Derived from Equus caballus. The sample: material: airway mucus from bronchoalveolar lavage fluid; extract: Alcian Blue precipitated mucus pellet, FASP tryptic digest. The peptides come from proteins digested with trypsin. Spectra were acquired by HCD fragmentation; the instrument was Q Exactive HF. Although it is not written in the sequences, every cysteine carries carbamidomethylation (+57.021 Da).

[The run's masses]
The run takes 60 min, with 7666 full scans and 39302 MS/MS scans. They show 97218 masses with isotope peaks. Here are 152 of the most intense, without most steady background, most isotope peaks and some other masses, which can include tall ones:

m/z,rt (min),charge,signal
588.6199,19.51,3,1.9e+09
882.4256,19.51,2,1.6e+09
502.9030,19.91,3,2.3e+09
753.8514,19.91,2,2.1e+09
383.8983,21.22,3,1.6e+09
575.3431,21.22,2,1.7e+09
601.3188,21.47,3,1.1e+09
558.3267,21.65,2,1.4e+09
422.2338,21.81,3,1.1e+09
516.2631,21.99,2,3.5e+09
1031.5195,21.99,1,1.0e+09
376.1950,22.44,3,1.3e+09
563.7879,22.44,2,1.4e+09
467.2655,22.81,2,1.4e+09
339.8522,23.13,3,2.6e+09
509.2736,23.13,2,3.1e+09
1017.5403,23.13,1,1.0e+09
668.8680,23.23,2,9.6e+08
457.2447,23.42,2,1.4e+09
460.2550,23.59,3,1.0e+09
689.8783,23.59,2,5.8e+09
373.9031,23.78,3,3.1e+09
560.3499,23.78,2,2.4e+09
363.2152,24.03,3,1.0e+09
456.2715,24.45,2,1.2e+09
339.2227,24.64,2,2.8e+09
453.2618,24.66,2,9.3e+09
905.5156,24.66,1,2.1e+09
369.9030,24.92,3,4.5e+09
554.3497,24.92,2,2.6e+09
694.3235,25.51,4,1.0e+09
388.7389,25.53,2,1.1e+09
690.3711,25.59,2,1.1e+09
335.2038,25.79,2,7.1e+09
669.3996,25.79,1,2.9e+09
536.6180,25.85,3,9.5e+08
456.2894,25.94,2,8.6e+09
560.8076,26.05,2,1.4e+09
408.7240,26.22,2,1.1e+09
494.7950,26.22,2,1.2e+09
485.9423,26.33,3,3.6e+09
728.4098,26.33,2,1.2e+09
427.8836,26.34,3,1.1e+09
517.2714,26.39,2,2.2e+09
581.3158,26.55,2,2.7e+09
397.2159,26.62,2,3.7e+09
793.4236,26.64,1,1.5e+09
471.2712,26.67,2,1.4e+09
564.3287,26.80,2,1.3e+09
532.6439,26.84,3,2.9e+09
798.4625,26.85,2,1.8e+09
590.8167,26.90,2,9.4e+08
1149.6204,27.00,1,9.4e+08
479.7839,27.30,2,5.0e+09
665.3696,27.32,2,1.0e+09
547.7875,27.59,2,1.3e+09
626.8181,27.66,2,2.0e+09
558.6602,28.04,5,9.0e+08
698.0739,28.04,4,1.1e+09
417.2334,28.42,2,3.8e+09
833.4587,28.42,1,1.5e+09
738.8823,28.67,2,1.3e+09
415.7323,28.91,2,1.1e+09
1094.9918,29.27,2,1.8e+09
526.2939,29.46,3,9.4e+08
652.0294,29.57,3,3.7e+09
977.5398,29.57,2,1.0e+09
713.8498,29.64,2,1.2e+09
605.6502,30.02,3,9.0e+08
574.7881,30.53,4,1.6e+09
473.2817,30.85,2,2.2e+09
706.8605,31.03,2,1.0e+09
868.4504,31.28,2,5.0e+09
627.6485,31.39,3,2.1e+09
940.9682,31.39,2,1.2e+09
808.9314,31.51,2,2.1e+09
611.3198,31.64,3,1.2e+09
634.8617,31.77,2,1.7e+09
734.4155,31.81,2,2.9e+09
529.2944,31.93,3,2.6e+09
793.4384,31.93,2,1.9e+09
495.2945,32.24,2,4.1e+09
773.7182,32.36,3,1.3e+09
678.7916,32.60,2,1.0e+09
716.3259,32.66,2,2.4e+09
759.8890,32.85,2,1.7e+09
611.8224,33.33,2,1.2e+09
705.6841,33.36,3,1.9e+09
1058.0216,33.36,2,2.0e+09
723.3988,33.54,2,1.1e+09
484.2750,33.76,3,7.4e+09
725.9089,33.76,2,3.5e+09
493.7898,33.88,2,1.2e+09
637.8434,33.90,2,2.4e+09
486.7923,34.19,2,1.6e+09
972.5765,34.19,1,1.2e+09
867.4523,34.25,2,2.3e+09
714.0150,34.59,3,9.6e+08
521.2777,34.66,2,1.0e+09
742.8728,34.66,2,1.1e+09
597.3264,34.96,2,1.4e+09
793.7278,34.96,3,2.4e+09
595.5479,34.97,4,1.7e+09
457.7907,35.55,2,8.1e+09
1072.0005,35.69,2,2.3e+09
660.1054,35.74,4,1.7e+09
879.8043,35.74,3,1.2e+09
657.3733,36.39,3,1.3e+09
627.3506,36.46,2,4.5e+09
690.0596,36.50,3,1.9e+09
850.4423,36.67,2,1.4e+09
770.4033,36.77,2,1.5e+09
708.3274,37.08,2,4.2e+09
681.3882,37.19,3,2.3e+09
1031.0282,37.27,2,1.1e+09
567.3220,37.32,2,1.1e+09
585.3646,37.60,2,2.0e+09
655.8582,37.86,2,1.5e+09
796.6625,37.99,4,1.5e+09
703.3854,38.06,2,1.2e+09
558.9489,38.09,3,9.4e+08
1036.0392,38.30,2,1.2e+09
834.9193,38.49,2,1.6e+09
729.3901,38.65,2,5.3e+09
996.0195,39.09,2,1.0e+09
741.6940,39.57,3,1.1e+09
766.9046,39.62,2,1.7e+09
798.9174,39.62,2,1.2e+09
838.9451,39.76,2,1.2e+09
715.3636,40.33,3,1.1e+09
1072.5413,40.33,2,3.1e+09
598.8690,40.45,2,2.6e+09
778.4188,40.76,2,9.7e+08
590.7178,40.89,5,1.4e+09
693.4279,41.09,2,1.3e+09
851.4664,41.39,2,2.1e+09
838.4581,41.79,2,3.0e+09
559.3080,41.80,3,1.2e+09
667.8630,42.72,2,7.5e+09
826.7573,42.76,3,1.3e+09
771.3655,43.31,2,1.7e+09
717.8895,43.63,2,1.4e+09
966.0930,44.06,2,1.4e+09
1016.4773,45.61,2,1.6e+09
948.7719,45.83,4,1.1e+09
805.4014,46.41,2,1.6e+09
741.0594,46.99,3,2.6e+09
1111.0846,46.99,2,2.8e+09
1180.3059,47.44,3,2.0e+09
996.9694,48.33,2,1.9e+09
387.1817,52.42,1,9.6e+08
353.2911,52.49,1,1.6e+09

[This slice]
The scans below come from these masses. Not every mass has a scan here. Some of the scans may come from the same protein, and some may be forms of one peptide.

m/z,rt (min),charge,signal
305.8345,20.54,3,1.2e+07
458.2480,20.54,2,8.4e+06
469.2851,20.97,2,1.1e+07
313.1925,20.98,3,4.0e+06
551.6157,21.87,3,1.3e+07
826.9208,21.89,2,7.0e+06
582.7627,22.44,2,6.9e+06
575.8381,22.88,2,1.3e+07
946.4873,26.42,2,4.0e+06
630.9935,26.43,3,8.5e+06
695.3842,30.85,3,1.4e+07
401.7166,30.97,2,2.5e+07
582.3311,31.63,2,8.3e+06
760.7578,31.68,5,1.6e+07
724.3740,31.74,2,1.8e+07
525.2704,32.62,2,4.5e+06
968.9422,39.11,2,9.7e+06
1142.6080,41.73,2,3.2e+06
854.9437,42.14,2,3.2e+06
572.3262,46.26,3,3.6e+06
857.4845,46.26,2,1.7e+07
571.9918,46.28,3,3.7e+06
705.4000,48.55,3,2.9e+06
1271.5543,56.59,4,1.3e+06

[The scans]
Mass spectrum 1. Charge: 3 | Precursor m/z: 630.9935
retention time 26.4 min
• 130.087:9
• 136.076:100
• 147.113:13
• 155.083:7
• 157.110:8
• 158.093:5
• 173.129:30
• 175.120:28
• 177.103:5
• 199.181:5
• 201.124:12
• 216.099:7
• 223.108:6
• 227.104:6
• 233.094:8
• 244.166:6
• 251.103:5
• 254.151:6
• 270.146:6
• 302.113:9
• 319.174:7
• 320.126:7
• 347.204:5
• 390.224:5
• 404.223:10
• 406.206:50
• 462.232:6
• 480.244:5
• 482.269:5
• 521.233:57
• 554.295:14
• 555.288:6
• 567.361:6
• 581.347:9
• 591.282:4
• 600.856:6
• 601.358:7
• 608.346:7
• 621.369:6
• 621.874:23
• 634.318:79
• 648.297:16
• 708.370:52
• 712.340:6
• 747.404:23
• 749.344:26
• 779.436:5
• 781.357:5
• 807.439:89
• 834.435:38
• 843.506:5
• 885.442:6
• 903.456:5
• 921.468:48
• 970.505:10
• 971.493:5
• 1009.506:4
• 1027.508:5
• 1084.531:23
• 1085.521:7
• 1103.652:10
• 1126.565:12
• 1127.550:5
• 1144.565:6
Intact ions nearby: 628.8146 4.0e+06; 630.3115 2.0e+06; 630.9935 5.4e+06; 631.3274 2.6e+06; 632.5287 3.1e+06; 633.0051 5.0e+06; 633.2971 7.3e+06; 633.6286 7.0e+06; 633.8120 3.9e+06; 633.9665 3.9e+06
Leading candidate: AGAKPEPGVYSSLLDSGSR
Conf.: 99%
Peak annotations:
136.08	imm. Y
807.44	b9
634.32	y6
521.23	y5
708.37	b8
406.21	y4
921.47	y9
834.44	y8
173.13	internal SL-CO
175.12	y1
1084.53	y10
747.40	y7
554.30	b6
1126.57	b12-H2O
201.12	internal SL
404.22	b9++
970.51	b10
157.11	y1-H2O
233.09	internal YS-H2O
319.17	y3
155.08	internal PG
227.10	internal PE
1144.57	b12
254.15	internal PGV
223.11	internal YS-CO
903.46	y9-H2O
480.24	internal PEPGV
251.10	internal YS
158.09	y1-NH3
1127.55	b12-NH3
591.28	internal PGVYSS

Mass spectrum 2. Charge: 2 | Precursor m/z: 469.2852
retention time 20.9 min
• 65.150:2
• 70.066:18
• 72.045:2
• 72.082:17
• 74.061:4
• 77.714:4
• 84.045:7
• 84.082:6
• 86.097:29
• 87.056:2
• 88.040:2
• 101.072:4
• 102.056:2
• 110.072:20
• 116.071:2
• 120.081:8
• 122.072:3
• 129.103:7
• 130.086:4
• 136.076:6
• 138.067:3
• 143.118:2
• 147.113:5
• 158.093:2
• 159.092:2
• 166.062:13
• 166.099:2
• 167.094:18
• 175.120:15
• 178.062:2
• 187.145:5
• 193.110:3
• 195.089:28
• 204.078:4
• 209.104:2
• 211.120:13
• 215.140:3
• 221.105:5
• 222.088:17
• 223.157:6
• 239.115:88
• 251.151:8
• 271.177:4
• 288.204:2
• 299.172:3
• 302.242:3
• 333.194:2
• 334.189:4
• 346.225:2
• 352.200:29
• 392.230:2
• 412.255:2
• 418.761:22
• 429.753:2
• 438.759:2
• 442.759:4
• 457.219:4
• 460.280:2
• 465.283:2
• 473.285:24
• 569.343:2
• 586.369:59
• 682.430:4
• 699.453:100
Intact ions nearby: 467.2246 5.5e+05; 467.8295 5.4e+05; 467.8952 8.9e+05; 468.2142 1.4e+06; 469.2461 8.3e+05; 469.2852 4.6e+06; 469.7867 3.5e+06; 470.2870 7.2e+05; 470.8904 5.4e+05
Leading candidate: THLLGQLR
Conf.: 99%
Peak annotations:
699.45	y6
239.12	b2
586.37	y5
352.20	b3
86.10	imm. L/I
473.29	y4
418.76	y7++
110.07	imm. H
175.12	y1
211.12	a2
251.15	internal HL
84.05	imm. Q-NH3
223.16	internal HL-CO
221.11	b2-H2O
74.06	a1
271.18	y2-NH3
101.07	imm. Q
682.43	y6-NH3
334.19	b3-H2O
299.17	internal LGQ
569.34	y5-NH3
288.20	y2
460.28	prec-H2O++
158.09	y1-NH3
412.26	internal LLGQ
465.28	b4

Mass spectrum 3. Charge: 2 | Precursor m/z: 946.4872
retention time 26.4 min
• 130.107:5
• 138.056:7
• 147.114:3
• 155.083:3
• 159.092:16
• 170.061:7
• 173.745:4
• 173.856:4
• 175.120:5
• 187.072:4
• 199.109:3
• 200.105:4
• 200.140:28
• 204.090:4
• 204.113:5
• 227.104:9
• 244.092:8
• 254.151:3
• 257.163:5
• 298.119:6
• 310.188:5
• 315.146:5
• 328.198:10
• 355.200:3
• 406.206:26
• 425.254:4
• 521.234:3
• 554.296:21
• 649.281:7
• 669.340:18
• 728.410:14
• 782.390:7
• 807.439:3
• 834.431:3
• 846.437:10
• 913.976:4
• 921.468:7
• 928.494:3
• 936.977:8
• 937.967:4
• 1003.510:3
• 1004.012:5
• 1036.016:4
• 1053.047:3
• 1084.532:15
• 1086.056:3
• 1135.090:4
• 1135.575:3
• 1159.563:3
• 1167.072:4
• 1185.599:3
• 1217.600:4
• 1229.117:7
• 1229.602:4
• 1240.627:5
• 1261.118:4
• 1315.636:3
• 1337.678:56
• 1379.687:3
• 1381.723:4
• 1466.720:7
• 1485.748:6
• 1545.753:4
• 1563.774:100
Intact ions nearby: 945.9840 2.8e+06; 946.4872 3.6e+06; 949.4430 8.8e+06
Leading candidate: AGAKPEPGVYSSLLDSGSR picked at isotope +1
Conf.: 99%
Peak annotations:
1563.77	y15
1337.68	y13
200.14	internal AK
406.21	y4
554.30	b6
669.34	y13++
1084.53	y10
846.44	y16++
328.20	b4
227.10	internal PE
936.98	prec-H2O++
1466.72	y14
782.39	y15++
921.47	y9
257.16	internal GAK
1240.63	y12
310.19	b4-H2O
175.12	y1
425.25	b5
1545.75	y15-H2O
200.11	b3
155.08	internal PG
521.23	y5
807.44	b9
834.43	y8
355.20	internal KPE
254.15	internal PGV
199.11	internal PE-CO

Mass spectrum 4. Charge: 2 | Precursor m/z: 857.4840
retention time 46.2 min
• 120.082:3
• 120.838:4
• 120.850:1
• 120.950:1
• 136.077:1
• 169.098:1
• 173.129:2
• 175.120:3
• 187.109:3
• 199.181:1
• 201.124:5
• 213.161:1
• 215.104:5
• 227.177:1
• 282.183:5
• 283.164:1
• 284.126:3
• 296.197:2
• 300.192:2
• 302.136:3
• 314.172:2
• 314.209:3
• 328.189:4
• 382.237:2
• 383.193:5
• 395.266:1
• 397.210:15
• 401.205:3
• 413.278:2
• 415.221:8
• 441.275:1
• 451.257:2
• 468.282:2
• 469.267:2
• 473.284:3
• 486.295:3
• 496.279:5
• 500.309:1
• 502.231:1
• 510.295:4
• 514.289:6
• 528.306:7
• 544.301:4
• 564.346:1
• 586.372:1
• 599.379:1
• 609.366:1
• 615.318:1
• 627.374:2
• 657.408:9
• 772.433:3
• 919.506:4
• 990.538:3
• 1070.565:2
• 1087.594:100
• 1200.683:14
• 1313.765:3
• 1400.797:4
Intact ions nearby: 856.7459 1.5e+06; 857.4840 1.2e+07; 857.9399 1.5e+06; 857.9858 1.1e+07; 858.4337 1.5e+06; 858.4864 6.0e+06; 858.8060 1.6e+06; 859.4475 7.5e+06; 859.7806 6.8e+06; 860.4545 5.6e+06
Leading candidate: VDVSLLPAFDAIGQLR
Conf.: 99%
Peak annotations:
1087.59	y10
1200.68	y11
657.41	y6
415.22	internal DVSL
514.29	b5
383.19	b4-H2O
201.12	internal SL
496.28	b5-H2O
215.10	b2
282.18	internal LPA
1400.80	y13
919.51	y8
544.30	y10++
990.54	y9
486.30	a5
772.43	y7
314.21	internal SLL
120.08	imm. F
284.13	internal DVS-H2O
401.21	b4
302.14	internal DVS
473.28	y4
175.12	y1
1313.77	y12
187.11	a2
413.28	internal VSLL
314.17	b3
300.19	internal VSL
1070.57	y10-NH3
173.13	internal SL-CO
296.20	internal SLL-H2O
627.37	b6
169.10	internal PA
227.18	internal LL
615.32	internal PAFDAI
502.23	internal PAFDA
599.38	a6
395.27	internal LLPA
609.37	b6-H2O
199.18	internal LL-CO
586.37	y5

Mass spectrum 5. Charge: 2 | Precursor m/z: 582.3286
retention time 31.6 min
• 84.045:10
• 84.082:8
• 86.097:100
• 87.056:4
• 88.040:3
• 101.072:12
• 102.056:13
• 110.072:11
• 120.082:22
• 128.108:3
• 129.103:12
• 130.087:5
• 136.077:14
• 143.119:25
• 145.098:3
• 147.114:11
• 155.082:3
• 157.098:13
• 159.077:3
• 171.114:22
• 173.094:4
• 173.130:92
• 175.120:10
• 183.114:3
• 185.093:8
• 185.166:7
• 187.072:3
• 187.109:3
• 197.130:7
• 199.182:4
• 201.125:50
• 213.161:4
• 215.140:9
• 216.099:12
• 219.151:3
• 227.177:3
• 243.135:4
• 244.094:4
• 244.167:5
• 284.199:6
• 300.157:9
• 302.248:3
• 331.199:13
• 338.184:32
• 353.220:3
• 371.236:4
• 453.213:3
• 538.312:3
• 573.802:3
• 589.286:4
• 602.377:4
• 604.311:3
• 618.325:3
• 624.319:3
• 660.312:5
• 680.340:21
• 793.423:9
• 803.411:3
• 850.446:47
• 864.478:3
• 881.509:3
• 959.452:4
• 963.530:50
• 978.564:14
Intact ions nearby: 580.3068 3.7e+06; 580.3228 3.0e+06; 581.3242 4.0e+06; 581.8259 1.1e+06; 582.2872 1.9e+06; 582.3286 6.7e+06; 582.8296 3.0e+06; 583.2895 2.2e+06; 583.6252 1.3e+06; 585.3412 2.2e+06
Leading candidate: TVLGLVQDYR
Conf.: 99%
Peak annotations:
86.10	imm. L/I
173.13	a2
963.53	y8
201.13	b2
850.45	y7
338.18	y2
143.12	internal LG-CO
171.11	internal LG
680.34	y5
136.08	imm. Y
101.07	imm. Q
216.10	internal QD-CO
84.05	imm. Q-NH3
175.12	y1
793.42	y6
185.17	internal VL-CO
284.20	internal LGL
213.16	internal VL
244.09	internal QD
183.11	b2-H2O
453.21	y3
353.22	b4-H2O
88.04	imm. D

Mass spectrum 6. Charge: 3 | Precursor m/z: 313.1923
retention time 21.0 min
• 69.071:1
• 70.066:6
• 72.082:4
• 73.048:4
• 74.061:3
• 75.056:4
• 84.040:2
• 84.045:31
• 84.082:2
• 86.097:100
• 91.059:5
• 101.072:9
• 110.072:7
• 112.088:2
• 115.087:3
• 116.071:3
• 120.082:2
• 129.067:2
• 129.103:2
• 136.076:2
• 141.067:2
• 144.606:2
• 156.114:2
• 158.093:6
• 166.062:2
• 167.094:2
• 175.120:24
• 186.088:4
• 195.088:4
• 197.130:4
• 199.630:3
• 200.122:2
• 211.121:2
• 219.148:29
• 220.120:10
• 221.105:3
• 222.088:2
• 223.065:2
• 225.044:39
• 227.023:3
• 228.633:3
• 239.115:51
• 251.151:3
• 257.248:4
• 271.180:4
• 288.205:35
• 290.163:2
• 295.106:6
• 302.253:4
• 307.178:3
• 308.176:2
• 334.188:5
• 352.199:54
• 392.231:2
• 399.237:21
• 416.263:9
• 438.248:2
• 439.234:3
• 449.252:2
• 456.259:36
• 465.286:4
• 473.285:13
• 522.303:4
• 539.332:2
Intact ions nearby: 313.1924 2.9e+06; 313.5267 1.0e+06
The same neutral mass as scan 2, at another charge and at about the same time. Recurring here: scan 2's b2, b3, b4, y1, y2 and y4.
Leading candidate: THLLGQLR
Conf.: 99%
Peak annotations:
86.10	imm. L/I
352.20	b3
239.12	b2
456.26	y4-NH3
288.21	y2
84.05	imm. Q-NH3
175.12	y1
399.24	y3-NH3
473.29	y4
416.26	y3
101.07	imm. Q
110.07	imm. H
158.09	y1-NH3
334.19	b3-H2O
186.09	internal GQ
465.29	b4
522.30	b5
271.18	y2-NH3
221.11	b2-H2O
74.06	a1
251.15	internal HL
228.63	y4-NH3++
200.12	y3-NH3++
144.61	y2++
211.12	a2
112.09	imm. R-NH3

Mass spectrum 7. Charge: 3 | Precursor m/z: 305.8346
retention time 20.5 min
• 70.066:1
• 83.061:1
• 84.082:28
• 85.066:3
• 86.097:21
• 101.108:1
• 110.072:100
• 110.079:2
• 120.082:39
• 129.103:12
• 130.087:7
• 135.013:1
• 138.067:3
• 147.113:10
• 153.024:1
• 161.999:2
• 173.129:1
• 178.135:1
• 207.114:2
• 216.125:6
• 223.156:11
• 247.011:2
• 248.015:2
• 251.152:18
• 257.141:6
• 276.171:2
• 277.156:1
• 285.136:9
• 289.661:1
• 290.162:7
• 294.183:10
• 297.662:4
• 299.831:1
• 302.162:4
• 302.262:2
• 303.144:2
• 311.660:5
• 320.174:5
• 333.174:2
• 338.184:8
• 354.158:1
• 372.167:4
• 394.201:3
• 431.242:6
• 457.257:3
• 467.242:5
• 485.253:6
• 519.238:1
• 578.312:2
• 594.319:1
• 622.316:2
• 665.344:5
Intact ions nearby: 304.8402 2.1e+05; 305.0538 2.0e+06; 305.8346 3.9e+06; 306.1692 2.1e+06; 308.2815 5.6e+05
Leading candidate: HLSFHFK
Conf.: 99%
Peak annotations:
110.07	imm. H
120.08	imm. F
84.08	imm. K-NH3
86.10	imm. L/I
251.15	b2
129.10	y1-H2O
223.16	a2
147.11	y1
294.18	y2
285.14	internal FH
338.18	b3
130.09	y1-NH3
485.25	b4
216.13	y3++
431.24	y3
257.14	internal FH-CO
467.24	b4-H2O
311.66	b5++
320.17	b3-H2O
665.34	y5
372.17	internal SFH
457.26	a4
276.17	y2-H2O
622.32	b5
333.17	y5++
578.31	y4
519.24	internal SFHF
594.32	a5
299.83	prec-H2O+++
354.16	internal SFH-H2O
289.66	y4++
101.11	imm. K
277.16	y2-NH3

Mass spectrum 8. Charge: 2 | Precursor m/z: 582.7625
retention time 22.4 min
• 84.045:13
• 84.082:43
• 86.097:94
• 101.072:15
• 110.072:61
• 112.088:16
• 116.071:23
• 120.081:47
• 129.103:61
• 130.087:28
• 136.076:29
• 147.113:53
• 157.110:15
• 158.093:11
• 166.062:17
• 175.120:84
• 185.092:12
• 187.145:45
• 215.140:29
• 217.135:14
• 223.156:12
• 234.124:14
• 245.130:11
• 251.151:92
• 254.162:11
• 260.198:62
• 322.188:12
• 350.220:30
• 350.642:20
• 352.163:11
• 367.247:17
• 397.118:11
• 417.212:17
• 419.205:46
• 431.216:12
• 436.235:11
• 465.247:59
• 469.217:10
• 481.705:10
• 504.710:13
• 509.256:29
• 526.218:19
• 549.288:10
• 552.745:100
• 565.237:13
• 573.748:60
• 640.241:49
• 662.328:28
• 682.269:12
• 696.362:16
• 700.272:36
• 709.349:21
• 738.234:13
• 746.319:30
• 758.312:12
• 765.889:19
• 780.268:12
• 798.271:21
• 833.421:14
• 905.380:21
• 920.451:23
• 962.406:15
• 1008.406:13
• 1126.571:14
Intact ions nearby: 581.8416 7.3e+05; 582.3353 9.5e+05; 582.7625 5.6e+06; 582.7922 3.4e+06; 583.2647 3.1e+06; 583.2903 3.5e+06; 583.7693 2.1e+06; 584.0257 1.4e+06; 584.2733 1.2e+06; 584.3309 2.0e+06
Leading candidate: not identified

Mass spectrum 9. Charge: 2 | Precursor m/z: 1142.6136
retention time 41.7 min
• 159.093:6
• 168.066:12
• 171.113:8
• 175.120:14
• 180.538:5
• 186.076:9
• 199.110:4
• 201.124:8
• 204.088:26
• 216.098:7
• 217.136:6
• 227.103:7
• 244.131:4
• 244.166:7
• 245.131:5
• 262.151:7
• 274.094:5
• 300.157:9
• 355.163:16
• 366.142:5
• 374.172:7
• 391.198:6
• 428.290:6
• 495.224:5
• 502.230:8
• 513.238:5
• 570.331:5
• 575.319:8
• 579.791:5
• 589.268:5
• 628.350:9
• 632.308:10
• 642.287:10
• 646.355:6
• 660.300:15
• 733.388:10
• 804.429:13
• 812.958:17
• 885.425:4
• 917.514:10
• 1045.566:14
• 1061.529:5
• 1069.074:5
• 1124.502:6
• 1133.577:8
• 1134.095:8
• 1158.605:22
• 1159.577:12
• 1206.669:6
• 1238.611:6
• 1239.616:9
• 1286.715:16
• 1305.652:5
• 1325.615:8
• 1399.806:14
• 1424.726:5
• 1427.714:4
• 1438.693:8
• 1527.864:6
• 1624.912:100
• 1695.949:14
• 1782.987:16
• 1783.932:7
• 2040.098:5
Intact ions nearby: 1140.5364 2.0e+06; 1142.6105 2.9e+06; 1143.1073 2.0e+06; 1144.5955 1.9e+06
Leading candidate: FPEQSAPGALQLQLASAALESR
Conf.: 90%
Peak annotations:
1624.91	y16
812.96	y16++
1286.72	y12
1782.99	y18
355.16	internal PEQ
660.30	b6
1045.57	y10
1695.95	y17
175.12	y1
1399.81	y13
804.43	y8
733.39	y7
917.51	y9
642.29	b6-H2O
632.31	a6
628.35	y6-H2O
502.23	b4
1134.10	prec-NH3++
575.32	y5
227.10	internal PE
262.15	y2
216.10	internal QS
374.17	b3
1527.86	y15
217.14	a2
646.36	y6
391.20	y3
245.13	b2
589.27	b5
1069.07	y21++
2040.10	y20
513.24	internal PEQSA
199.11	internal PE-CO
885.43	b9

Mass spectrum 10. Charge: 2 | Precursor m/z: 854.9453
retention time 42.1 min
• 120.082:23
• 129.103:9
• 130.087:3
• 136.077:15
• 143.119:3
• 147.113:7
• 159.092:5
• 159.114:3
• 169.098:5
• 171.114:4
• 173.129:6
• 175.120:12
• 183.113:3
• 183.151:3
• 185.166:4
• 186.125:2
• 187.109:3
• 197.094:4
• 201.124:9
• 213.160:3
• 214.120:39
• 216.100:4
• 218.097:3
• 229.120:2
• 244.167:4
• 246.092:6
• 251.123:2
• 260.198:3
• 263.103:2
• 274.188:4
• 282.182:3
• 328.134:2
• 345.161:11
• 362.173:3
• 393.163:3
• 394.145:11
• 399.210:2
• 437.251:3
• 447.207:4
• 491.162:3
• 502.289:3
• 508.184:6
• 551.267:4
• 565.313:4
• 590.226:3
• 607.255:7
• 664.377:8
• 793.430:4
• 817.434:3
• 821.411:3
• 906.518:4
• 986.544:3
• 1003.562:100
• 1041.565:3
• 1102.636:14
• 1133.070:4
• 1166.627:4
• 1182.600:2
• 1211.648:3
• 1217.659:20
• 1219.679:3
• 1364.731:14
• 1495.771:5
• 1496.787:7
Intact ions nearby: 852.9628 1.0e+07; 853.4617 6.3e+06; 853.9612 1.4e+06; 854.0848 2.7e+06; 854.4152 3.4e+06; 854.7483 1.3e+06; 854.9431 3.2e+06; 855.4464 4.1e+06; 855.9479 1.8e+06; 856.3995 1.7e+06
Leading candidate: VNMFDVPLEVQYVR
Conf.: 99%
Peak annotations:
1003.56	y8
214.12	b2
120.08	imm. F
1217.66	y10
136.08	imm. Y
1364.73	y11
1102.64	y9
175.12	y1
394.15	internal MFD
345.16	b3
201.12	internal EV-CO
664.38	y5
607.26	b5
246.09	internal NM
1495.77	y12
793.43	y6
197.09	b2-NH3
565.31	y4
906.52	y7
274.19	y2
590.23	b5-NH3
986.54	y8-NH3
362.17	internal FDV
502.29	y8++
393.16	internal NMF
218.10	internal NM-CO
437.25	y3
229.12	internal EV
186.13	a2
328.13	b3-NH3
263.10	internal FD

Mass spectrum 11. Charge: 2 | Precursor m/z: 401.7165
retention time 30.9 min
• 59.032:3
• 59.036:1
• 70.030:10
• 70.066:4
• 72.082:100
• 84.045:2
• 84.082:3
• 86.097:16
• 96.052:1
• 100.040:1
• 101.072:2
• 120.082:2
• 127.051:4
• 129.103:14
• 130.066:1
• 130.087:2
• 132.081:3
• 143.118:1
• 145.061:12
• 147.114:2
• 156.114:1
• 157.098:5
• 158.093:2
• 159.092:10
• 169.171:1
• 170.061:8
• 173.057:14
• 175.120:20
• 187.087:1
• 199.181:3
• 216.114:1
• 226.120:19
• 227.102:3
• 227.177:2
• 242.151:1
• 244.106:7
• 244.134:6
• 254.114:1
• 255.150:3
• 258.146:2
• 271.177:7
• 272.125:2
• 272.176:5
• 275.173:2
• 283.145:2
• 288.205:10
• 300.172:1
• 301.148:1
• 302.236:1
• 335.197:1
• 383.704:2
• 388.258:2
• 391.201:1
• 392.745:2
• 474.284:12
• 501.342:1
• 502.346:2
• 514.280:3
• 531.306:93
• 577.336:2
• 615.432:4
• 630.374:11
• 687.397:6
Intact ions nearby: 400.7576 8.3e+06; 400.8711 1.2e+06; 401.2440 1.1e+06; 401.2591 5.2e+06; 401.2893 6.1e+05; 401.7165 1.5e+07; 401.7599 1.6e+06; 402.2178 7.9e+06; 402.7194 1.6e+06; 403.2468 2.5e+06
Leading candidate: DGVKMPR
Conf.: 95%
Peak annotations:
72.08	imm. V
531.31	y4
175.12	y1
129.10	internal GV-CO
173.06	b2
145.06	a2
630.37	y5
687.40	y6
157.10	internal GV
272.18	y2
70.07	imm. P
84.08	imm. K-NH3
514.28	y4-NH3
255.15	y2-NH3
158.09	y1-NH3
272.13	b3
254.11	b3-H2O

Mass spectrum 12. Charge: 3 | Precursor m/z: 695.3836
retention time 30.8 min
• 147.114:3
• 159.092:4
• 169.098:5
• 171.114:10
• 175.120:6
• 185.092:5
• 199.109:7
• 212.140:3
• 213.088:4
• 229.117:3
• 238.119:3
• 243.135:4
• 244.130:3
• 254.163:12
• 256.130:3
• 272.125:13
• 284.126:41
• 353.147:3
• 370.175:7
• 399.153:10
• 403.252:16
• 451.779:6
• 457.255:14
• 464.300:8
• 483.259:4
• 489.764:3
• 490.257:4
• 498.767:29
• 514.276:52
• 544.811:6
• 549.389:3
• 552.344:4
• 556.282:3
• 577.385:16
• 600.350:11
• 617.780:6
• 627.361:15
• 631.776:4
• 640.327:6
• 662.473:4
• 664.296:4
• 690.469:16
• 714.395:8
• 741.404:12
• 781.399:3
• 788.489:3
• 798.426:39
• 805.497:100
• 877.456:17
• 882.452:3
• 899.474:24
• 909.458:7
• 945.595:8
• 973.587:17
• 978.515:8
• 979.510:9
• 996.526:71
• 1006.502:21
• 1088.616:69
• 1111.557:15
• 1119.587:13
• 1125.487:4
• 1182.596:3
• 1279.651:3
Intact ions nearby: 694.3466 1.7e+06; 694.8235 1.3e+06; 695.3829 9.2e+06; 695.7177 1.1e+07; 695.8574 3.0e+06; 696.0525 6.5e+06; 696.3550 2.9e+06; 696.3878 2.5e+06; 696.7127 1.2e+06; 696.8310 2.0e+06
Leading candidate: PRPIILDPADPTGNLGPNAR
Conf.: 99%
Peak annotations:
805.50	b7
996.53	y10
1088.62	b10
514.28	y5
284.13	internal DPA
798.43	y8
498.77	y10++
899.47	y9
973.59	b9
577.39	b5
690.47	b6
403.25	b7++
1111.56	y11
627.36	y6
457.26	y4
254.16	b2
741.40	y7
171.11	internal LG
399.15	internal DPAD
979.51	y10-NH3
978.52	y10-H2O
945.60	a9
464.30	b4
370.18	internal PTGN
199.11	internal PT
451.78	b8++
175.12	y1
544.81	b10++
640.33	y13++
169.10	internal PA
185.09	internal DP-CO
662.47	a6
490.26	y10-NH3++
213.09	internal DP
483.26	internal PTGNL
552.34	internal PIILD
781.40	y8-NH3
556.28	y11++
549.39	a5
1182.60	y12
1279.65	y13
229.12	internal LD
238.12	internal PTG-H2O
882.45	y9-NH3
489.76	y10-H2O++
256.13	internal PTG

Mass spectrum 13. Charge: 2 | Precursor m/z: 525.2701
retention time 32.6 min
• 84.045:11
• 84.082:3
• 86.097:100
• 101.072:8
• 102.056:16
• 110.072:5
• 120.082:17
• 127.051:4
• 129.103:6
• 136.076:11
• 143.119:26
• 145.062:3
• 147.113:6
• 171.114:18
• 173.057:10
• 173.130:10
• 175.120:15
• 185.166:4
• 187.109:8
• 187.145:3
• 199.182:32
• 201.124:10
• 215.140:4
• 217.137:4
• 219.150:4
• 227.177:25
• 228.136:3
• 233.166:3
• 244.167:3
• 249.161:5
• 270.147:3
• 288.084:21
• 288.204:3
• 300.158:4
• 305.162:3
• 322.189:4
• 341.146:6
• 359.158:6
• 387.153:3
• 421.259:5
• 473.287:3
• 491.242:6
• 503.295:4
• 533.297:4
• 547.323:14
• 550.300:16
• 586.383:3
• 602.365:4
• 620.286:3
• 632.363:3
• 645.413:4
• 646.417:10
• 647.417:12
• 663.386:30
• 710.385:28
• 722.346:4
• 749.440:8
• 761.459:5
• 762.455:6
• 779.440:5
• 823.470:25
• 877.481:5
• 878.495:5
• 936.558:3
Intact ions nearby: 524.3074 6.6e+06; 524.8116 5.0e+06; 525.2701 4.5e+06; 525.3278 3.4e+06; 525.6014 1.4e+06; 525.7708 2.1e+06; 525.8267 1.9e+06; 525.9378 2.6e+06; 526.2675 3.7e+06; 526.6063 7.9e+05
Leading candidate: GDDVIEVFR
Conf.: 99%
Peak annotations:
86.10	imm. L/I
663.39	y5
288.08	b3
120.08	imm. F
102.06	imm. E
550.30	y4
175.12	y1
84.05	imm. E-H2O
173.06	b2
359.16	a4
762.46	y6
421.26	y3
877.48	y7
322.19	y2
305.16	y2-NH3
145.06	a2
387.15	b4

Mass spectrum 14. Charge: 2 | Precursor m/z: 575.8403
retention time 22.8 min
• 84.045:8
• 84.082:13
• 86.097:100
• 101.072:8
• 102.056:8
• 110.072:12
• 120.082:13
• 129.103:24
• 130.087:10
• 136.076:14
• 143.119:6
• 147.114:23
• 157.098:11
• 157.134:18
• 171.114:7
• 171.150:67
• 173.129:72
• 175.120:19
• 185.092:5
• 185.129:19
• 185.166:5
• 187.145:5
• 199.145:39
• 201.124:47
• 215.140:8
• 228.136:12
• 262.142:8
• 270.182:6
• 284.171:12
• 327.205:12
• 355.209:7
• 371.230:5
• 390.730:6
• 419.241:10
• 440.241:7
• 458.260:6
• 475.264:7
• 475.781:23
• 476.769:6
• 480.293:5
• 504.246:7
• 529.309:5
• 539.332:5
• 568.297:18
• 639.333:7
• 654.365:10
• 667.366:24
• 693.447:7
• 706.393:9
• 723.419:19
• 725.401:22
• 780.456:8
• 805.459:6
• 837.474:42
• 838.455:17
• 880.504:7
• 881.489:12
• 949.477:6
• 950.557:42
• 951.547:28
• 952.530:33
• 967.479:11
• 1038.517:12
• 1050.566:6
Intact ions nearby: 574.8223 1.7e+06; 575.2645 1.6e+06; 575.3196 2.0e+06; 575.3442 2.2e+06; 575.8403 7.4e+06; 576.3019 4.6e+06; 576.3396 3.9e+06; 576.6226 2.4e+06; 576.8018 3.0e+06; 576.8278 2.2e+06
Leading candidate: TVLGLVQQHR
Conf.: 99%
Peak annotations:
86.10	imm. L/I
173.13	a2
201.12	b2
950.56	y8
837.47	y7
667.37	y5
475.78	y8++
175.12	y1
568.30	y4
110.07	imm. H
228.14	internal VQ
419.24	y7++
780.46	y6
84.05	imm. Q-NH3
101.07	imm. Q
440.24	y3
171.11	internal LG
143.12	internal LG-CO
390.73	y6++
270.18	internal VLG
371.23	b4

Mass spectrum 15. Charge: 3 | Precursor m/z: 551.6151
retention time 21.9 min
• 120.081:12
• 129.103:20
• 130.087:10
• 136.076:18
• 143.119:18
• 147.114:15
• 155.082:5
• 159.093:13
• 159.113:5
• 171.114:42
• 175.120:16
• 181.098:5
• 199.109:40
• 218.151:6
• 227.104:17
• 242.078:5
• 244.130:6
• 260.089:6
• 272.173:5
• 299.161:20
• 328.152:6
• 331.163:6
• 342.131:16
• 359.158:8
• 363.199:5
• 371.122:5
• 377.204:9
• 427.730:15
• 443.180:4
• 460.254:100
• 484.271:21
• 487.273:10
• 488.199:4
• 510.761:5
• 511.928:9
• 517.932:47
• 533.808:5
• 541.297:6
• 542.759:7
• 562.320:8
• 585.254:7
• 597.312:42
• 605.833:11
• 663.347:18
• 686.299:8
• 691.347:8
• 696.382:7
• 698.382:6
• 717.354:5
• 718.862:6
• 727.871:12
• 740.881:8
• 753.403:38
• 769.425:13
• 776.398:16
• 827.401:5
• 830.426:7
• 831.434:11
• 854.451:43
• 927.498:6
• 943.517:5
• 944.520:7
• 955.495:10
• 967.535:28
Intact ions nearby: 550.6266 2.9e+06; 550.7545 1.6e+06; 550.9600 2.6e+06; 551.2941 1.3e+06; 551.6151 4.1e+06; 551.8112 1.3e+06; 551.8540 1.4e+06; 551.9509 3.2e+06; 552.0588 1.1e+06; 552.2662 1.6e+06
Leading candidate: TPEDSGVLTGVHPSTR
Conf.: 99%
Peak annotations:
460.25	y4
517.93	y15+++
854.45	y8
597.31	y5
171.11	a2
199.11	b2
753.40	y7
967.54	y9
484.27	y9++
299.16	y5++
663.35	y13++
227.10	internal PE
342.13	internal PED
175.12	y1
776.40	y15++
427.73	y8++
727.87	y14++
605.83	y12++
377.20	y7++
562.32	y11++
686.30	b7
359.16	internal DSGV
696.38	y6
585.25	internal PEDSGV
718.86	y14-H2O++
328.15	b3
244.13	internal SGV
260.09	internal DSG
533.81	y10++
242.08	internal DSG-H2O
363.20	y3
181.10	b2-H2O
443.18	b4

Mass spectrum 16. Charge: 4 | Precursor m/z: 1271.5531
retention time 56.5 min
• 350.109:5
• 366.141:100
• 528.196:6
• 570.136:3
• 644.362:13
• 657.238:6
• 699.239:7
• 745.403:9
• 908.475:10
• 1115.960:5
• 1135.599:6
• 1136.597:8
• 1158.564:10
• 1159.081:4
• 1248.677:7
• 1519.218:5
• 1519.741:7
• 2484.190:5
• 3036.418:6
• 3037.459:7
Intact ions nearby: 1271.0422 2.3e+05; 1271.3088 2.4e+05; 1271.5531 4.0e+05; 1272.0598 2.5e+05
Leading candidate: no reliable match

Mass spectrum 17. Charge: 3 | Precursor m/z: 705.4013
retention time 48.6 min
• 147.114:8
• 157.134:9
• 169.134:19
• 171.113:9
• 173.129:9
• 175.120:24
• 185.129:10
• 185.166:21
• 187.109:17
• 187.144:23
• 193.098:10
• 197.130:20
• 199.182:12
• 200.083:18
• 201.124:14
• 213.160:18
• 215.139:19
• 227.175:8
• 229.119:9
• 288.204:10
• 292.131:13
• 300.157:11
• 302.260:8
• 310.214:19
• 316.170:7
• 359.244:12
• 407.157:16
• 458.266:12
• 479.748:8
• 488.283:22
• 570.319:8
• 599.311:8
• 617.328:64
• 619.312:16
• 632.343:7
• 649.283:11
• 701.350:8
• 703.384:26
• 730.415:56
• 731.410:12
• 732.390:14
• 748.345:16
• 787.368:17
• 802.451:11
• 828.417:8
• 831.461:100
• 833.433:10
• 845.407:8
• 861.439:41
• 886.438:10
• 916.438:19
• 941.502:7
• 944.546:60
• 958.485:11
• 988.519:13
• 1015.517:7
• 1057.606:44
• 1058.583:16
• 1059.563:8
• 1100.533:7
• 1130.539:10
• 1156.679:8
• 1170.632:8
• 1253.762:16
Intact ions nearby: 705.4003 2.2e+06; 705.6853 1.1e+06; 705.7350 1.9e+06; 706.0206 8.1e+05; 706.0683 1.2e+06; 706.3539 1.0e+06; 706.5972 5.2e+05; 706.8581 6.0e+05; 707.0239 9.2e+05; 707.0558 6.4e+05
Leading candidate: IVYQDLEPVILTIEEAIR
Conf.: 99%
Peak annotations:
831.46	y7
617.33	y5
944.55	y8
730.42	y6
861.44	b7
175.12	y1
187.14	internal LT-CO
488.28	y4
185.17	a2
197.13	internal PV
169.13	internal PV-CO
310.21	internal PVI
215.14	internal LT
213.16	b2
619.31	b5
1253.76	y11
407.16	internal YQD
732.39	b6
201.12	internal DL-CO
292.13	internal YQ
199.18	internal IL-CO
359.24	y3
958.49	b8
300.16	y5-H2O++
185.13	internal AI
288.20	y2
229.12	internal DL
157.13	internal AI-CO
227.18	internal IL
1170.63	b10
1156.68	y10
599.31	y5-H2O

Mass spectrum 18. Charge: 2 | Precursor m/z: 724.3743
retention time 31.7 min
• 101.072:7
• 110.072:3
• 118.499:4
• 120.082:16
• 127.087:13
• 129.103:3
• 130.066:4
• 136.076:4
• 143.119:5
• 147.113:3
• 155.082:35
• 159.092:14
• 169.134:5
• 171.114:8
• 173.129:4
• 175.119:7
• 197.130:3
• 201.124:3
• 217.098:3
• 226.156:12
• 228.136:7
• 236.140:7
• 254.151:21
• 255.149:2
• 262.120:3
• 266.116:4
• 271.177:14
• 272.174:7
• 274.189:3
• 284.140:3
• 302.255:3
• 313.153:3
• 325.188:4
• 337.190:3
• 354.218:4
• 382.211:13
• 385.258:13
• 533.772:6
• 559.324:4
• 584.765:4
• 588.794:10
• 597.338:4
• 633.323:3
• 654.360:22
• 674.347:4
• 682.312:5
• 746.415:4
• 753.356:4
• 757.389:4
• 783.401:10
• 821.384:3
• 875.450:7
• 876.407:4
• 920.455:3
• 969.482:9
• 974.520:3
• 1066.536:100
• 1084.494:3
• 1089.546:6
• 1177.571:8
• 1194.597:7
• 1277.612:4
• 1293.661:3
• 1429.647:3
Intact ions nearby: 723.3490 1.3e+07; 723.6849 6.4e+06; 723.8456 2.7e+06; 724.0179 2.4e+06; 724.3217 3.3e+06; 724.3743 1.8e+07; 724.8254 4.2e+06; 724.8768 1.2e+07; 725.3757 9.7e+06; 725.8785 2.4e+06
Leading candidate: GPVQPWEGPDLPR
Conf.: 99%
Peak annotations:
1066.54	y9
155.08	b2
654.36	y6
254.15	b3
159.09	imm. W
127.09	a2
385.26	y3
382.21	b4
226.16	a3
588.79	y10-H2O++
783.40	y7
969.48	y8
1177.57	y10-NH3
272.17	y2
236.14	b3-H2O
101.07	imm. Q
228.14	internal VQ
1194.60	y10
175.12	y1
533.77	y9++
169.13	internal PV-CO
597.34	y5
325.19	internal PVQ
354.22	a4
197.13	internal PV
1293.66	y11
284.14	internal PW
255.15	y2-NH3

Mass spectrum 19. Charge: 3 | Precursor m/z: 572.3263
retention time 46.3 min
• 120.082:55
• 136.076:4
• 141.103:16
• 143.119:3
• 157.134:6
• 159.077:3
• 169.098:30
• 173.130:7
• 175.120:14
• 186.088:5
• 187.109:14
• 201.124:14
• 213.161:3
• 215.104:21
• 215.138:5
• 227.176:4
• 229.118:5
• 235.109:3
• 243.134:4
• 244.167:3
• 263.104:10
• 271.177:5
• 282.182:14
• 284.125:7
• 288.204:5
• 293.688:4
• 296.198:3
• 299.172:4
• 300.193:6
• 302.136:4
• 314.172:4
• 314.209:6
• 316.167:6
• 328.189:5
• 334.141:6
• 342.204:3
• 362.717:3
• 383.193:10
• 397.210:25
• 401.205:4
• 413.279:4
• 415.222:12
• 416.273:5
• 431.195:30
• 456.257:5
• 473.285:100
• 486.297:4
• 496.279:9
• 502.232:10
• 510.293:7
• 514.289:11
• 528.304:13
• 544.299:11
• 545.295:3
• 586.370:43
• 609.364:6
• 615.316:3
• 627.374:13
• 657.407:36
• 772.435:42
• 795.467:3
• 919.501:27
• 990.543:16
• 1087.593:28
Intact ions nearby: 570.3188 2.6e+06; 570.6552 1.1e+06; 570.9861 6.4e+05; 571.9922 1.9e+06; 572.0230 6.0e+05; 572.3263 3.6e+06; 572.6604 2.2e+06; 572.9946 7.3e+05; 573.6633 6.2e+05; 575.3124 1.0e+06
Leading candidate: VDVSLLPAFDAIGQLR picked at isotope +1
Conf.: 99%
Peak annotations:
473.29	y4
120.08	imm. F
586.37	y5
772.44	y7
657.41	y6
431.20	internal PAFD
169.10	internal PA
1087.59	y10
919.50	y8
215.10	b2
990.54	y9
141.10	internal PA-CO
201.12	internal SL
282.18	internal LPA
187.11	a2
175.12	y1
627.37	b6
415.22	internal DVSL
544.30	y10++
514.29	b5
263.10	internal FD
502.23	internal PAFDA
383.19	b4-H2O
496.28	b5-H2O
284.13	internal DVS-H2O
173.13	internal SL-CO
316.17	internal PAF
334.14	internal AFD
314.21	internal SLL
300.19	internal VSL
609.36	b6-H2O
271.18	y2-NH3
456.26	y4-NH3
186.09	internal GQ
288.20	y2
486.30	a5
401.21	b4
302.14	internal DVS
413.28	internal VSLL
314.17	b3
227.18	internal LL
299.17	internal IGQ
293.69	y5++
296.20	internal SLL-H2O
795.47	b8
615.32	internal PAFDAI
235.11	internal FD-CO

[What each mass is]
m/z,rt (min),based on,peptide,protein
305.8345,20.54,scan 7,HLSFHFK,BLVRA
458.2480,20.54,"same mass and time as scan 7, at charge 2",HLSFHFK,BLVRA
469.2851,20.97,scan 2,THLLGQLR,OAS3
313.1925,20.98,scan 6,THLLGQLR,OAS3
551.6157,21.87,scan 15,TPEDSGVLTGVHPSTR,OAS3
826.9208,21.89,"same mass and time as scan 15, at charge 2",TPEDSGVLTGVHPSTR,OAS3
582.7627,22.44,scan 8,unknown,-
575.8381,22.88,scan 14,TVLGLVQQHR,OAS3
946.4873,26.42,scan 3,AGAKPEPGVYSSLLDSGSR picked at isotope +1,OAS3
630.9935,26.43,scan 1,AGAKPEPGVYSSLLDSGSR,OAS3
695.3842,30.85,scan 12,PRPIILDPADPTGNLGPNAR,OAS3
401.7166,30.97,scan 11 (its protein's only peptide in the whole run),DGVKMPR,VRK1 (rests on one peptide)
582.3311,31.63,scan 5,TVLGLVQDYR,OAS3
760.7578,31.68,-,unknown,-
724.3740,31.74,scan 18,GPVQPWEGPDLPR,OAS3
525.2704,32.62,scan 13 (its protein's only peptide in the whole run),GDDVIEVFR,CLN5 (rests on one peptide)
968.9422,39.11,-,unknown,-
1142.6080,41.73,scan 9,FPEQSAPGALQLQLASAALESR,OAS3
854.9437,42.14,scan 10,VNMFDVPLEVQYVR,MFGE8
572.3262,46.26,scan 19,VDVSLLPAFDAIGQLR picked at isotope +1,OAS3
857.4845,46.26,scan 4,VDVSLLPAFDAIGQLR,OAS3
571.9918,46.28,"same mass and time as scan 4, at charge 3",VDVSLLPAFDAIGQLR,OAS3
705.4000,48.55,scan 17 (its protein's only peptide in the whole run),IVYQDLEPVILTIEEAIR,Aldehyde oxidase 1 (F7CE68) (rests on one peptide)
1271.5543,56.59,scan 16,unknown,-

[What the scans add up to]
- Scans 1, 2, 3, 4, 5, 6, 9, 12, 14, 15, 18 and 19: 9 peptides of 2'-5'-oligoadenylate synthase 3 (OAS3, A0A3Q2HTX9). These scans cover residues 256-265, 337-349, 367-382, 521-577, 659-668, 687-694 and 1036-1055 of its 1089 residues.